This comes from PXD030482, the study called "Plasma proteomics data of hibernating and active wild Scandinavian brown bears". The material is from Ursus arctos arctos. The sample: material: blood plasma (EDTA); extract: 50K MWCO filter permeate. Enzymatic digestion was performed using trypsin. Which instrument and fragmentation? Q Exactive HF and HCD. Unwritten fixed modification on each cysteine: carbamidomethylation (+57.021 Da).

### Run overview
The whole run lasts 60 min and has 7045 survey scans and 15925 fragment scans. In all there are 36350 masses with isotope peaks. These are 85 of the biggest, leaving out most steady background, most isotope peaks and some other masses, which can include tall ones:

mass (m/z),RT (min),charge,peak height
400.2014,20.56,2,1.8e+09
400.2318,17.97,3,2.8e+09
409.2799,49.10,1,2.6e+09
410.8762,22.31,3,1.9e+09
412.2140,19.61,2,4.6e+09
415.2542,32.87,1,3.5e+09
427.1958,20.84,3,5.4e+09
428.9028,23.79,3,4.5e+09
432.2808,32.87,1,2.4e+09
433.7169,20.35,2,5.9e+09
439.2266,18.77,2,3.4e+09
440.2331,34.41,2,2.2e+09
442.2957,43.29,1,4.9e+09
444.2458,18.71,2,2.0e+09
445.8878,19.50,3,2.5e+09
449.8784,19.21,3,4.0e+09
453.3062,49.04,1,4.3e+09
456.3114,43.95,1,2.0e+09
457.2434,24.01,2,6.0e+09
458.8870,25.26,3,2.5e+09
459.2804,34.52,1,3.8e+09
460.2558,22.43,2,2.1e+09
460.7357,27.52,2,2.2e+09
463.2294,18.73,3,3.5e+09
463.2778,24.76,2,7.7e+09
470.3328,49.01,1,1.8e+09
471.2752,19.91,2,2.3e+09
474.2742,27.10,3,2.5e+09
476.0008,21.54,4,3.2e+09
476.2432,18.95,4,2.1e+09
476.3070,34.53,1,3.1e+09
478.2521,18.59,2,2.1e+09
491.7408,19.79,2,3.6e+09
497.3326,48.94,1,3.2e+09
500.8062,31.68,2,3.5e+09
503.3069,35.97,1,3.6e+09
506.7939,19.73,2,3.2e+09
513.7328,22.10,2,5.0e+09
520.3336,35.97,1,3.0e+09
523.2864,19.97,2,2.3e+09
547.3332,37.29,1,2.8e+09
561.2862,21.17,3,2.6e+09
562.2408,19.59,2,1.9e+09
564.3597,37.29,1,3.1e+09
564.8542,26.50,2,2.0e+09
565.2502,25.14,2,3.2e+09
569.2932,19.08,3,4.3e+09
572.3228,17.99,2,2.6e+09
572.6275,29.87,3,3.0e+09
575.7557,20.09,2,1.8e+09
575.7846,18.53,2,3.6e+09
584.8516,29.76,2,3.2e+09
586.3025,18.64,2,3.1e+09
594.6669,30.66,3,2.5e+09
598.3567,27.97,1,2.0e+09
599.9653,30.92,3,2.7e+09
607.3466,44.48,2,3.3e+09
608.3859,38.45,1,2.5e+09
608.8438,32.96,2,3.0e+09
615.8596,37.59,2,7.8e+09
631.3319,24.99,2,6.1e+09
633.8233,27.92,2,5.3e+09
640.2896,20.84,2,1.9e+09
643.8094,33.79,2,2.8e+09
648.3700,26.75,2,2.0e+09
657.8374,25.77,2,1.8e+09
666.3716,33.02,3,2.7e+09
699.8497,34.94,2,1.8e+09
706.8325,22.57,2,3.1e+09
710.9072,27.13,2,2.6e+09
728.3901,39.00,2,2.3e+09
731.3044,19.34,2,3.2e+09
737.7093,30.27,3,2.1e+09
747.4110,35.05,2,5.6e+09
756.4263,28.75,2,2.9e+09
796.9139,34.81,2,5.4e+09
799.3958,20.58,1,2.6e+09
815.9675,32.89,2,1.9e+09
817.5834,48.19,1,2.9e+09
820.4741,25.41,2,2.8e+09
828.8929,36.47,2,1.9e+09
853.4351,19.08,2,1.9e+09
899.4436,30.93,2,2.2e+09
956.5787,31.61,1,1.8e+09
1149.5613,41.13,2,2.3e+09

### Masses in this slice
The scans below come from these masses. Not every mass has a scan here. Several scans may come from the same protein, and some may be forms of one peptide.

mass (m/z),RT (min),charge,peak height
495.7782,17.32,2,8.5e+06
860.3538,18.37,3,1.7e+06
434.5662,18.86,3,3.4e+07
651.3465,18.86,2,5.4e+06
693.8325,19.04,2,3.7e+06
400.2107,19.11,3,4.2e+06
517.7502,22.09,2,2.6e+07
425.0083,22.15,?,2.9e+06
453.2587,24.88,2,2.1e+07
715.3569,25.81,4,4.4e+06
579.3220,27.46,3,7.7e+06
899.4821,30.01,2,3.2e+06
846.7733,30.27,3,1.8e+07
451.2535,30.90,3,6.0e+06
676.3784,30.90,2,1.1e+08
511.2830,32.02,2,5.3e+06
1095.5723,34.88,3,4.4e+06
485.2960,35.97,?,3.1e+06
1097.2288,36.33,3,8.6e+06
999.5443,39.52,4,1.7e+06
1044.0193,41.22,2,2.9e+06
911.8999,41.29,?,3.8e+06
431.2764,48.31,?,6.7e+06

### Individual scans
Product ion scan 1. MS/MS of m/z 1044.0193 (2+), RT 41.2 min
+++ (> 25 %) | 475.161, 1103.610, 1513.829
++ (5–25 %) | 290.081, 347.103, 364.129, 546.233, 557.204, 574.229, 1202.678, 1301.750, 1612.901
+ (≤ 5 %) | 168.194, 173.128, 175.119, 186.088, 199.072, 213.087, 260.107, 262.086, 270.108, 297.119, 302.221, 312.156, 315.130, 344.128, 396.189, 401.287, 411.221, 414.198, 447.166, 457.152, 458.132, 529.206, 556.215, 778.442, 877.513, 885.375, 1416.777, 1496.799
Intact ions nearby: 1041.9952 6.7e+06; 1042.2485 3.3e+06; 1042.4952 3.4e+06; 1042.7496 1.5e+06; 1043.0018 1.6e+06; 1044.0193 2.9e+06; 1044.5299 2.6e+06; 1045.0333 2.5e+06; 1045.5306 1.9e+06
Interpreted peaks: {"y1 +R": 175.119, "y3 +LL": 401.287, "y6 +TFE": 778.442, "y7 +V": 877.513, "y9 +PE": 1103.610, "y10 +V": 1202.678, "y11 +V": 1301.750, "y12 +D": 1416.777, "y13 +P": 1513.829, "y14 +V": 1612.901, "b2 +CE": 290.081, "b3 +G": 347.103, "b4 +Q": 475.161, "b5 +V": 574.229, "b8 +PDV": 885.375, "y13-NH3": 1496.799, "b4-H2O": 457.152, "b4-NH3": 458.132, "b5-H2O": 556.215, "b5-NH3": 557.204, "a2": 262.086, "a4": 447.166, "a5": 546.233, "int GQ": 186.088, "int PD": 213.087, "int EGQ-H2O": 297.119, "int VPD": 312.156, "int EGQ": 315.130, "int VPDV": 411.221, "int EGQV": 414.198}
Possible sequences:
1) CEGQVPDVVPEVTFELLR	90%
Protein: a variant or close relative of Alpha-1-B glycoprotein (A1BG, A0A452RZP9, Ursus americanus)

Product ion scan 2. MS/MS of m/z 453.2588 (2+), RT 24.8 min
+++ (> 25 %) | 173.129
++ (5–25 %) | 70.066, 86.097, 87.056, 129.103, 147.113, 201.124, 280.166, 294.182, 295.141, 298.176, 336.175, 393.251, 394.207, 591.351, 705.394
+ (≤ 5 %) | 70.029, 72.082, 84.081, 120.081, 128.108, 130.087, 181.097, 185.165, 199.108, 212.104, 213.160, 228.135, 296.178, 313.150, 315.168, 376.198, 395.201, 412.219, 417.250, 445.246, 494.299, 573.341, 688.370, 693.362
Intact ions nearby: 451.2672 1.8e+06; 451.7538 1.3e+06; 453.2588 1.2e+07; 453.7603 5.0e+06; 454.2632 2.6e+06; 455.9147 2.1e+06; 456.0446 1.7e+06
Interpreted peaks: {"y1 +K": 147.113, "y2 +F": 294.182, "y3 +V": 393.251, "y4 +T": 494.299, "y5 +P": 591.351, "y5 2+": 296.178, "y6 +N": 705.394, "b2 +SL": 201.124, "b3 +N": 315.168, "b4 +P": 412.219, "y1-H2O": 129.103, "y1-NH3": 130.087, "y5-H2O": 573.341, "y6-NH3": 688.370, "b4-H2O": 394.207, "a2": 173.129, "int PT-H2O": 181.097, "int PT": 199.108, "int NP": 212.104, "int LN": 228.135, "int PTV-H2O": 280.166, "int NPT-H2O": 295.141, "int PTV": 298.176, "int NPT": 313.150, "int PTVF": 445.246, "immonium P": 70.066, "immonium V": 72.082, "immonium K-NH3": 84.081, "immonium L/I": 86.097, "immonium N": 87.056, "immonium F": 120.081}
Possible sequences:
1) SLNPTVFK	99%
Protein: Serpin family G member 1 (SERPING1, A0A452R6N4, Ursus americanus)

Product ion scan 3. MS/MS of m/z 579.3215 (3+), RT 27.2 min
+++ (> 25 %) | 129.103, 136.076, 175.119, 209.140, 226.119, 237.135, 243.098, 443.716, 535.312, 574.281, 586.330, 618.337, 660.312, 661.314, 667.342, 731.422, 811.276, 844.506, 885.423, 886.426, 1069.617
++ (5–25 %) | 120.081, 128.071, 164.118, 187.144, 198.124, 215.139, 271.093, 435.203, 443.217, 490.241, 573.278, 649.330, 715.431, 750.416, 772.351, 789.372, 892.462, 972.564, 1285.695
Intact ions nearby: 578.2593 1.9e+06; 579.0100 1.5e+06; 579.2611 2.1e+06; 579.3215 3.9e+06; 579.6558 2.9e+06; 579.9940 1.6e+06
Interpreted peaks: {"y1 +R": 175.119, "y3 +WE": 490.241, "y4 +K": 618.337, "y5 +I": 731.422, "y6 +I": 844.506, "y7 +Q": 972.564, "y8 +P": 1069.617, "y8 2+": 535.312, "y10 +SE": 1285.695, "y12 2+ +TL": 750.416, "b2 +HV": 237.135, "b6": 667.342, "b8 +PQ": 892.462, "b6-H2O": 649.330, "a2": 209.140}
Possible sequences:
1) HVTLSEPQIIKWER	99%
Protein: Beta-2-microglobulin (B2M, A0A452RW07, Ursus americanus)

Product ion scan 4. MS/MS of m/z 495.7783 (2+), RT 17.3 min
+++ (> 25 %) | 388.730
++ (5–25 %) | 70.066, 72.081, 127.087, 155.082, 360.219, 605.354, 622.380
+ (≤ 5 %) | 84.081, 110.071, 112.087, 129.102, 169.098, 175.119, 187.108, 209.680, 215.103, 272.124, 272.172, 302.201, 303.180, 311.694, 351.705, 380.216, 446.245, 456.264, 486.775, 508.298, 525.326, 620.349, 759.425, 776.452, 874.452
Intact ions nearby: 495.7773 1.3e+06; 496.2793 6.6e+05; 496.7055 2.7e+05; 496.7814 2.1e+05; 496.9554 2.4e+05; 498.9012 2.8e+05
Interpreted peaks: {"y1 +R": 175.119, "y2 +P": 272.172, "y4 +PR": 525.326, "y5 +P": 622.380, "y5 2+": 311.694, "y6 2+ +P": 360.219, "y7 +G": 776.452, "y7 2+": 388.730, "y8 2+ +D": 446.245, "b2 +VD": 215.103, "b3 +G": 272.124, "y4-NH3": 508.298, "y5-NH3": 605.354, "y5-NH3 2+": 303.180, "y6-NH3 2+": 351.705, "y7-NH3": 759.425, "y7-NH3 2+": 380.216, "y8-NH3": 874.452, "a2": 187.108, "parent-H2O 2+": 486.775, "int GP-CO": 127.087, "int GP": 155.082, "immonium P": 70.066, "immonium V": 72.081, "immonium R-NH3": 112.087}
Possible sequences:
1) VDGPPPRPR	99%
Protein: Alpha-1-B glycoprotein (A1BG, A0A452RZP9, Ursus americanus)

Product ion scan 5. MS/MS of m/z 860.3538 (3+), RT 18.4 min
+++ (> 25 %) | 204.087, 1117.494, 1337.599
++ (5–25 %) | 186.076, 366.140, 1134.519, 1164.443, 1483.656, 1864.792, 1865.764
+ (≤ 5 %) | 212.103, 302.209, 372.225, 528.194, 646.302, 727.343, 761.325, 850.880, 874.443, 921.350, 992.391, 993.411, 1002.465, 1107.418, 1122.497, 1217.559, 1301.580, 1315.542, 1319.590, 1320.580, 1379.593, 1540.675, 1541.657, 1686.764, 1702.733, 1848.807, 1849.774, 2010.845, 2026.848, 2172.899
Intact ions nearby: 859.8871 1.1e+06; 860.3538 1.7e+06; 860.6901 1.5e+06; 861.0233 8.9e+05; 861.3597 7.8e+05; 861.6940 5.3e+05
Interpreted peaks: {"y3 +PQK": 372.225, "y5 +NC": 646.302, "y6 +D": 761.325, "y7 +C": 921.350, "y8 +A": 992.391, "y9 +D": 1107.418, "y10 +G": 1164.443, "b13": 1315.542}
Possible sequences:
1) VPNSDQKDSDGDGVGDACDNCPQK with an M+1 precursor	90%
Protein: Cartilage oligomeric matrix protein (COMP, A0A452SU76, Ursus americanus)

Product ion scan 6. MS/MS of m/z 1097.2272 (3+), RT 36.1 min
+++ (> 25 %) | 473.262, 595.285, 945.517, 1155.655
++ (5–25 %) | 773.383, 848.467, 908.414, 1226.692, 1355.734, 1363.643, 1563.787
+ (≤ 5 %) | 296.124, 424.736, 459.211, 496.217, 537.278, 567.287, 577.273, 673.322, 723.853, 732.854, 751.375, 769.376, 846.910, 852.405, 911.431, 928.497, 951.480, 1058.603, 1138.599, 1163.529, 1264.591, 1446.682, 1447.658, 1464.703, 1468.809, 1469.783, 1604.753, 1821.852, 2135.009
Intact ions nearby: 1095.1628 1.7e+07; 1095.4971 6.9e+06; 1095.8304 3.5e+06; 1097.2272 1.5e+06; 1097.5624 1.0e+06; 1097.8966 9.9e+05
Interpreted peaks: {"y4": 537.278, "y7 +PTL": 848.467, "y7 2+": 424.736, "y8 +P": 945.517, "y8 2+": 473.262, "y9 +L": 1058.603, "y10 +P": 1155.655, "y11 +A": 1226.692, "y12 +E": 1355.734, "y13 +L": 1468.809, "b5": 496.217, "b6 +V": 595.285, "b9 +PSE": 908.414, "b12 +PSA": 1163.529, "b13 +T": 1264.591, "b14 +V": 1363.643, "b15 +T": 1464.703, "b15 2+": 732.854, "b17 2+ +VE": 846.910, "b18 +E": 1821.852, "b18 2+": 911.431, "b21 +LEA": 2135.009, "y8-NH3": 928.497, "b6-H2O": 577.273, "b14-H2O 2+": 673.322, "b15-H2O": 1446.682, "b15-H2O 2+": 723.853, "b16-H2O 2+": 773.383, "a6": 567.287, "int TVEE": 459.211}
Possible sequences:
1) THEAGVPSEPSATVTVEELEAPLPPTLSFQR	99%
Protein: Alpha-1-B glycoprotein (A1BG, A0A452RZP9, Ursus americanus)

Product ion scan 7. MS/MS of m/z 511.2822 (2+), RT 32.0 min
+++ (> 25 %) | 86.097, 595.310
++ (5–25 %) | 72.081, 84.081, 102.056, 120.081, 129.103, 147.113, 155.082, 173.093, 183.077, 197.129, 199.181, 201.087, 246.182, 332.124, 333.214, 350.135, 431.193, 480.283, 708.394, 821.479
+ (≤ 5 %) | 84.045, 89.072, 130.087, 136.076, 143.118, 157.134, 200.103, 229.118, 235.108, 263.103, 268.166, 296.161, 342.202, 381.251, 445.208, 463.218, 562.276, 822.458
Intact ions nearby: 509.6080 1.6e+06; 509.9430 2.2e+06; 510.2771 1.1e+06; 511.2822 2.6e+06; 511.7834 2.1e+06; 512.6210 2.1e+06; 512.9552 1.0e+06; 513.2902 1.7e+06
Interpreted peaks: {"y1 +K": 147.113, "y2 +V": 246.182, "y3 +S": 333.214, "y4 +F": 480.283, "y5 +D": 595.310, "y6 +I": 708.394, "y7 +L": 821.479, "b2 +EA": 201.087, "y1-H2O": 129.103, "y1-NH3": 130.087, "b2-H2O": 183.077, "b3-H2O": 296.161, "a1": 102.056, "a2": 173.093, "int ID": 229.118, "int FS": 235.108, "int DF": 263.103, "int DFS-H2O": 332.124, "int LID": 342.202, "int DFS": 350.135, "int IDFS": 463.218, "immonium V": 72.081, "immonium E-H2O": 84.045, "immonium K-NH3": 84.081, "immonium L/I": 86.097, "immonium F": 120.081}
Possible sequences:
1) EALIDFSVK	99%
Protein: Serpin family G member 1 (SERPING1, A0A452R6N4, Ursus americanus)

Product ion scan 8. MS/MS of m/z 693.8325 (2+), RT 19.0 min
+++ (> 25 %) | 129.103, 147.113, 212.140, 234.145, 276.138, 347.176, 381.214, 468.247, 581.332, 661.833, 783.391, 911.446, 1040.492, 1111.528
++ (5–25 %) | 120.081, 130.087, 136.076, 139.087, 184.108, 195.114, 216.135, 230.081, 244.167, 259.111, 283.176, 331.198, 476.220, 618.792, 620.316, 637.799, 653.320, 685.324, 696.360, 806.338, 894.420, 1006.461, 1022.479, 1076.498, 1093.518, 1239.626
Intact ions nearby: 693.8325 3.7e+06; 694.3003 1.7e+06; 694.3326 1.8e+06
Interpreted peaks: {"y1 +K": 147.113, "y2 +S": 234.145, "y3 +F": 381.214, "y4 +S": 468.247, "y5 +L": 581.332, "y6 +D": 696.360, "y7 +S": 783.391, "y8 +Q": 911.446, "y9 +E": 1040.492, "y10 +A": 1111.528, "y11 +K": 1239.626, "y11 2+": 620.316, "b2 +M(ox)K": 276.138, "b3 +A": 347.176, "b4 +E": 476.220, "b7 +QSD": 806.338, "b9 +LS": 1006.461, "y1-H2O": 129.103, "y1-NH3": 130.087, "y2-H2O": 216.135, "y8-NH3": 894.420, "y9-H2O": 1022.479, "y10-H2O": 1093.518, "b2-CH4SO": 212.140, "b2-NH3": 259.111, "b3-CH4SO": 283.176, "parent-CH4SO 2+": 661.833, "parent-NH3 2+": 685.324, "immonium F": 120.081}
Possible sequences:
1) M(ox)KAEQSDLSFSK	99%
Protein: Beta-2-microglobulin (B2M, A0A452RW07, Ursus americanus)

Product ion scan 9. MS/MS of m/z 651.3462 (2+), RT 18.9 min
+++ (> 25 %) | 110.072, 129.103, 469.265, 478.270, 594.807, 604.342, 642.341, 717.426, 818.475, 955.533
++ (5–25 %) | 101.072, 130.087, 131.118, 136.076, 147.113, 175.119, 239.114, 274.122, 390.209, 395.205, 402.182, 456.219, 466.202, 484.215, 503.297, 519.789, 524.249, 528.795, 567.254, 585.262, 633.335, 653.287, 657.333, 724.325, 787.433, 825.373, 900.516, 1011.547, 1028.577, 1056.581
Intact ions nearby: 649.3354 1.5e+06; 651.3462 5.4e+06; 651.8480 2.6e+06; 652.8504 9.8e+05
Interpreted peaks: {"y1 +R": 175.119, "y4 +SGA": 390.209, "y5 +I": 503.297, "y6 +T": 604.342, "y7 +L": 717.426, "y8 +T": 818.475, "y9 +H": 955.533, "y9 2+": 478.270, "y10 +T": 1056.581, "y10 2+": 528.795, "b5": 484.215, "b6 +T": 585.262, "y9-H2O 2+": 469.265, "y10-H2O 2+": 519.789, "b5-H2O": 466.202, "b6-H2O": 567.254, "a5": 456.219, "parent-H2O 2+": 642.341, "int TH": 239.114, "immonium H": 110.072}
Possible sequences:
1) SGTTHTLTISGAR	99%
Protein: a variant or close relative of Ig-like domain-containing protein (A0A452RK16, Ursus americanus)

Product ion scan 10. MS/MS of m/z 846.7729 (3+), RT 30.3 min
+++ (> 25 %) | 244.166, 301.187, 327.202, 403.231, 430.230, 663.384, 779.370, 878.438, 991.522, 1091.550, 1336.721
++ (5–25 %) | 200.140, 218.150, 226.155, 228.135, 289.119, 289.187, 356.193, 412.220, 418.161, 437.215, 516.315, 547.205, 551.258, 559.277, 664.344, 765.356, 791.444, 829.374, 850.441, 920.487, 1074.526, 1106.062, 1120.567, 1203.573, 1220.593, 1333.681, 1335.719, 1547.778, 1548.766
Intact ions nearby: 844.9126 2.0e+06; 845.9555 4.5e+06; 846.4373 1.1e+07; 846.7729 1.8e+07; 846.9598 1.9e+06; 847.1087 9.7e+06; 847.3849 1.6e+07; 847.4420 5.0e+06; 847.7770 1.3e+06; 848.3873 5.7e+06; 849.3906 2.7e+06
Interpreted peaks: {"b4": 437.215, "b5 +N": 551.258, "b6 +I": 664.344, "b7 +D": 779.370, "b8 +V": 878.438, "b9 +L": 991.522, "b10 +E": 1120.567, "a8": 850.441}
Possible sequences:
1) LGEHNIDVLEGNEQFINAAKIIT	90%
Protein: Trypsin (P00761, Sus scrofa), a common contaminant

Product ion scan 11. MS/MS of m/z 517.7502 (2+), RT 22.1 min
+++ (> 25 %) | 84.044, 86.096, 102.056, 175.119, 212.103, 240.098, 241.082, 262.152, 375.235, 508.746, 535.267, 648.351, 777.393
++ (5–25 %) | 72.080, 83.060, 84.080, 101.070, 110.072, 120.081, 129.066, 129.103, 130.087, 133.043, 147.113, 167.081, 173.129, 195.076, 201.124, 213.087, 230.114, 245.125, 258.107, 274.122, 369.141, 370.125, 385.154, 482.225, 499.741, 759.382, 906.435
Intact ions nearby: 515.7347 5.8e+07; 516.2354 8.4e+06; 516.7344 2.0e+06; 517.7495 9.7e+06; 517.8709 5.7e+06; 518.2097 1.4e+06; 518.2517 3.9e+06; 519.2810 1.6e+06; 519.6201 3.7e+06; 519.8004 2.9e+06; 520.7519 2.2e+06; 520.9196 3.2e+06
Interpreted peaks: {"y1 +R": 175.119, "y2 +S": 262.152, "y3 +L": 375.235, "y4 +C": 535.267, "y5 +L": 648.351, "y6 +E": 777.393, "y7 +E": 906.435, "b2 +QE": 258.107, "y2-NH3": 245.125, "y6-H2O": 759.382, "b2-H2O": 240.098, "b2-NH3": 241.082, "b3-H2O": 369.141, "b3-NH3": 370.125, "b4-H2O": 482.225, "a1": 101.070, "a2": 230.114, "parent-H2O 2+": 508.746, "int LS-CO": 173.129, "int LS": 201.124, "int LC": 274.122, "immonium E-H2O": 84.044, "immonium L/I": 86.096, "immonium E": 102.056, "immonium C(cam)": 133.043}
Possible sequences:
1) QEELCLSR	99%
Protein: Retinol-binding protein (RBP4, A0A8M1FFM9, Ursus maritimus)

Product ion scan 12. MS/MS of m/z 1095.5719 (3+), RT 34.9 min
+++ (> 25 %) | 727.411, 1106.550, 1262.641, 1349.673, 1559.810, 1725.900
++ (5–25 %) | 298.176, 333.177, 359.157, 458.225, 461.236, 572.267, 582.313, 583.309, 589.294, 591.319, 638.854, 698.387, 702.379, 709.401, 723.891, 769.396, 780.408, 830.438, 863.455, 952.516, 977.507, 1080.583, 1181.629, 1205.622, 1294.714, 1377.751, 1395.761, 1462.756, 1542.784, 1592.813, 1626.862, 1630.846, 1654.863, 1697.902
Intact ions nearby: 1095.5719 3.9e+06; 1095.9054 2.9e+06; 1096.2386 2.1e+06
Interpreted peaks: {"y3 +GEK": 333.177, "y4 +Q": 461.236, "y5 +Q": 589.294, "y6 +L": 702.379, "y7 +Q": 830.438, "y8 +F": 977.507, "y9 +E": 1106.550, "y10 +V": 1205.622, "y11 +G": 1262.641, "y12 +S": 1349.673, "y13 +L": 1462.756, "y14 +P": 1559.810, "y14 2+": 780.408, "y15 +A": 1630.846, "b4": 359.157, "b5 +V": 458.225, "b7 +LR": 727.411, "b10 +PGA": 952.516, "b12 +GA": 1080.583, "b13 +T": 1181.629, "b13 2+": 591.319, "b14 +L": 1294.714, "b15 +T": 1395.761, "b15 2+": 698.387, "b17 +CV": 1654.863, "b18 +A": 1725.900, "b18 2+": 863.455, "y5-NH3": 572.267, "y14-NH3": 1542.784, "b7-H2O": 709.401, "b13-H2O 2+": 582.313, "b14-H2O 2+": 638.854, "b15-H2O": 1377.751, "b16-H2O 2+": 769.396, "a17": 1626.862, "a18": 1697.902, "int PLS": 298.176, "int PLSGVE": 583.309}
Possible sequences:
1) ESAAVLRPGAGATLTCVAPLSGVEFQLQQGEK	99%
Protein: Alpha-1-B glycoprotein (A1BG, A0A452RZP9, Ursus americanus)

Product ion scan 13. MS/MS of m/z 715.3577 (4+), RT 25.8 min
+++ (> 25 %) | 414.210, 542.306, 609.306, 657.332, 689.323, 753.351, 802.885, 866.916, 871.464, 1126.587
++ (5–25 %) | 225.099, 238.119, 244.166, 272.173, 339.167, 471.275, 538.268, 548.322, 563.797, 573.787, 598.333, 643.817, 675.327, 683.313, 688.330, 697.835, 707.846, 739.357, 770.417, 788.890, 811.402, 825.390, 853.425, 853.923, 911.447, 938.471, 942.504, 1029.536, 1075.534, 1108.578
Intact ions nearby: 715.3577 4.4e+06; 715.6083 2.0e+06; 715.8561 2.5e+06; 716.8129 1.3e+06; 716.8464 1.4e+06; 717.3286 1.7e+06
Interpreted peaks: {"y2 +PR": 272.173, "y5 +AAQ": 542.306, "y6 +D": 657.332, "y7 +L": 770.417, "y8 +T": 871.464, "y9 +A": 942.504, "y10 +S": 1029.536, "y11 +P": 1126.587, "y11 2+": 563.797, "b4": 414.210, "b7 +GPD": 683.313, "b9 +AA": 825.390, "b10 +L": 938.471, "b11 +H": 1075.534, "b11 2+": 538.268, "b12 2+ +A": 573.787, "b13 2+ +A": 609.306, "b14 2+ +C": 689.323, "b15 2+ +Q": 753.351, "b16 2+ +V": 802.885, "b17 2+ +Q": 866.916, "y11-H2O": 1108.578}
Possible sequences:
1) RAADGPDAALHAACQVQPSATLDAAQPR	99%
Protein: a variant or close relative of Superoxide dismutase [Cu-Zn] (SOD3, A0A452R3E5, Ursus americanus)

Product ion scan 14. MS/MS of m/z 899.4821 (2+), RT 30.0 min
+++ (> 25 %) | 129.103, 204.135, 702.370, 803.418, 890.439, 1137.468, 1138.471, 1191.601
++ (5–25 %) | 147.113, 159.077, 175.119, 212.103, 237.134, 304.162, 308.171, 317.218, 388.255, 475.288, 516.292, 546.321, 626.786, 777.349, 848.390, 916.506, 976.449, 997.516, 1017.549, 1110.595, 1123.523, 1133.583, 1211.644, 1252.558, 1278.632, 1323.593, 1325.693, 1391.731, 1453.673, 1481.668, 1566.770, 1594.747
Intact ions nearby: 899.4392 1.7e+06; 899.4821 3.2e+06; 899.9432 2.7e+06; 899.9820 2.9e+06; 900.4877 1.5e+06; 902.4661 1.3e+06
Interpreted peaks: {"y1 +R": 175.119, "y11": 1191.601, "y12 +S": 1278.632, "b2 +VH": 237.134, "b3 +A": 308.171, "b12": 1133.583, "b16-H2O 2+": 803.418}
Possible sequences:
1) VHAVLSPAGTEATFELR	90%
Protein: Alpha-1-B glycoprotein (A1BG, A0A452RZP9, Ursus americanus)

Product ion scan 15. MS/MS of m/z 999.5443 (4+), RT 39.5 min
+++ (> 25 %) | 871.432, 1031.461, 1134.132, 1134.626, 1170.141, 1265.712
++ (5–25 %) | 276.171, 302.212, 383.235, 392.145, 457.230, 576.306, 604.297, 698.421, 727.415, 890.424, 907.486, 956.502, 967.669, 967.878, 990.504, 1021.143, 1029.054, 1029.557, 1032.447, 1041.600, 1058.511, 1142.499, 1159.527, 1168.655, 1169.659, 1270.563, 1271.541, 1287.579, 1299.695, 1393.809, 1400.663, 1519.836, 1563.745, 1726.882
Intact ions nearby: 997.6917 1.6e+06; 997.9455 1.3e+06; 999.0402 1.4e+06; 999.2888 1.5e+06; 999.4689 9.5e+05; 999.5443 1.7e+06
Interpreted peaks: {"y10": 1168.655, "y15 2+": 907.486, "y18 2+ +SGV": 1029.054, "y20 2+ +PL": 1134.132, "y21 2+ +A": 1169.659, "b7": 727.415, "y13-H2O": 1519.836, "y18 2+ 13C": 1029.557, "y20 2+ 13C": 1134.626}
Possible sequences:
1) ESAAVLRPGAGATLTCVAPLSGVEFQLQQGEKELLVPR with an M+3 precursor	60%
2) none of these	40%
Protein: Alpha-1-B glycoprotein (A1BG, A0A452RZP9, Ursus americanus), if the peptide is right

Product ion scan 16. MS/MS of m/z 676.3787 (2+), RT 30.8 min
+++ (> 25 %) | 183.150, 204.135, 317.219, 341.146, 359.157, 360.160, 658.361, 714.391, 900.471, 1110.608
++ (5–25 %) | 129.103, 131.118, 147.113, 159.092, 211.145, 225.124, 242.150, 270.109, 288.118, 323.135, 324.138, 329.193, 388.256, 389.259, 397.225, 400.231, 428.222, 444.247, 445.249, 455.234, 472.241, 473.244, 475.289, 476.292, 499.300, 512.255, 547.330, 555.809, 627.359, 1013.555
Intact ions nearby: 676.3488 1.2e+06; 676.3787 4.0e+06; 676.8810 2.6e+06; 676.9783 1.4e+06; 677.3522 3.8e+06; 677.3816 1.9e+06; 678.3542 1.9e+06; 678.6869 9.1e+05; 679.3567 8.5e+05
Interpreted peaks: {"y3 +PGR": 329.193, "y4 +A": 400.231, "y5 +V": 499.300, "y7 +GA": 627.359, "y8 +S": 714.391, "y9 +W": 900.471, "y10 +L": 1013.555, "y11 +P": 1110.608, "y11 2+": 555.809, "b2 +LQ": 242.150, "b2-NH3": 225.124, "int PLW": 397.225, "immonium W": 159.092}
Possible sequences:
1) LQPLWSGAVAPGR	99%
Protein: Alpha-1-B glycoprotein (A1BG, A0A452RZP9, Ursus americanus)

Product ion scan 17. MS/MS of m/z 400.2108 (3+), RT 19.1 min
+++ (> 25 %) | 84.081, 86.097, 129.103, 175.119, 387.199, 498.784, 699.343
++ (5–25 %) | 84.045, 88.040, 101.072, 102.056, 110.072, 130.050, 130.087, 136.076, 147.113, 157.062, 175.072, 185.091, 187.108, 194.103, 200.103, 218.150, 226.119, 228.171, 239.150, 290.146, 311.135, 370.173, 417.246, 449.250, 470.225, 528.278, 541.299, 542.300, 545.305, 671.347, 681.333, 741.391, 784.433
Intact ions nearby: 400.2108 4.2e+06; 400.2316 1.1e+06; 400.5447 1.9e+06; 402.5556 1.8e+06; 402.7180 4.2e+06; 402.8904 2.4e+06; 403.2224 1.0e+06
Interpreted peaks: {"y1 +R": 175.119, "y2 +D": 290.146, "y3 +P": 387.199, "y3 2+": 194.103, "y7": 741.391, "y8 2+ +R": 449.250, "b2 +VS": 187.108, "b7": 699.343, "y3-NH3": 370.173, "b7-H2O": 681.333, "a7": 671.347, "int PS": 185.091, "immonium L/I": 86.097, "immonium D": 88.040}
Possible sequences:
1) VSS(fo)RPSGIPDR	50%
2) (fo)-VSSRPSGIPDR	30%
3) VS(fo)SRPSGIPDR	5%
The peaks do not settle the modification site.
Protein: Ig-like domain-containing protein (A0A452RJI3, Ursus americanus)

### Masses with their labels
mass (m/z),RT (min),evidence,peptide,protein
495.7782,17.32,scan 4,VDGPPPRPR,A1BG
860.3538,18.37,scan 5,VPNSDQKDSDGDGVGDACDNCPQK with an M+1 precursor,COMP
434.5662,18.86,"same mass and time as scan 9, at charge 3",SGTTHTLTISGAR,a variant or close relative of Ig-like domain-containing protein (A0A452RK16)
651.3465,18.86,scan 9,SGTTHTLTISGAR,a variant or close relative of Ig-like domain-containing protein (A0A452RK16)
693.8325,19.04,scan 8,M(ox)KAEQSDLSFSK,B2M
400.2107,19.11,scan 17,VSS(fo)RPSGIPDR (site uncertain),Ig-like domain-containing protein (A0A452RJI3)
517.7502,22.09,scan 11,QEELCLSR,RBP4
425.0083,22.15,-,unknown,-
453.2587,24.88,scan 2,SLNPTVFK,SERPING1
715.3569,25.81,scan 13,RAADGPDAALHAACQVQPSATLDAAQPR,a variant or close relative of SOD3
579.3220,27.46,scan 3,HVTLSEPQIIKWER,B2M
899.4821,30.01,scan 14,VHAVLSPAGTEATFELR,A1BG
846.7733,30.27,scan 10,LGEHNIDVLEGNEQFINAAKIIT,"Trypsin (P00761) of Sus scrofa, a contaminant"
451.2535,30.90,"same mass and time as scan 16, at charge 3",LQPLWSGAVAPGR,A1BG
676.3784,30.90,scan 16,LQPLWSGAVAPGR,A1BG
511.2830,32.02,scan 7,EALIDFSVK,SERPING1
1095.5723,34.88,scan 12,ESAAVLRPGAGATLTCVAPLSGVEFQLQQGEK,A1BG
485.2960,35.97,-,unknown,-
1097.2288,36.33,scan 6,THEAGVPSEPSATVTVEELEAPLPPTLSFQR,A1BG
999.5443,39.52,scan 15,ESAAVLRPGAGATLTCVAPLSGVEFQLQQGEKELLVPR with an M+3 precursor (uncertain),"A1BG, if the peptide is right"
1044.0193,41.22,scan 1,CEGQVPDVVPEVTFELLR,a variant or close relative of A1BG
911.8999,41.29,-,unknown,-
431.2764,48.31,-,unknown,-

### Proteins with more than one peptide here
- Scans 1, 4, 6, 12, 14 and 16: 6 peptides of Alpha-1-B glycoprotein (A1BG, A0A452RZP9, Ursus americanus) or of its close relatives. Scan 15 may belong here too.
- Scans 2 and 7: 2 peptides of Serpin family G member 1 (SERPING1, A0A452R6N4, Ursus americanus). These scans cover residues 145-153 and 385-392 of its 512 residues.
- Scans 3 and 8: 2 peptides of Beta-2-microglobulin (B2M, A0A452RW07, Ursus americanus). These scans cover residues 66-77 and 103-116 of its 118 residues.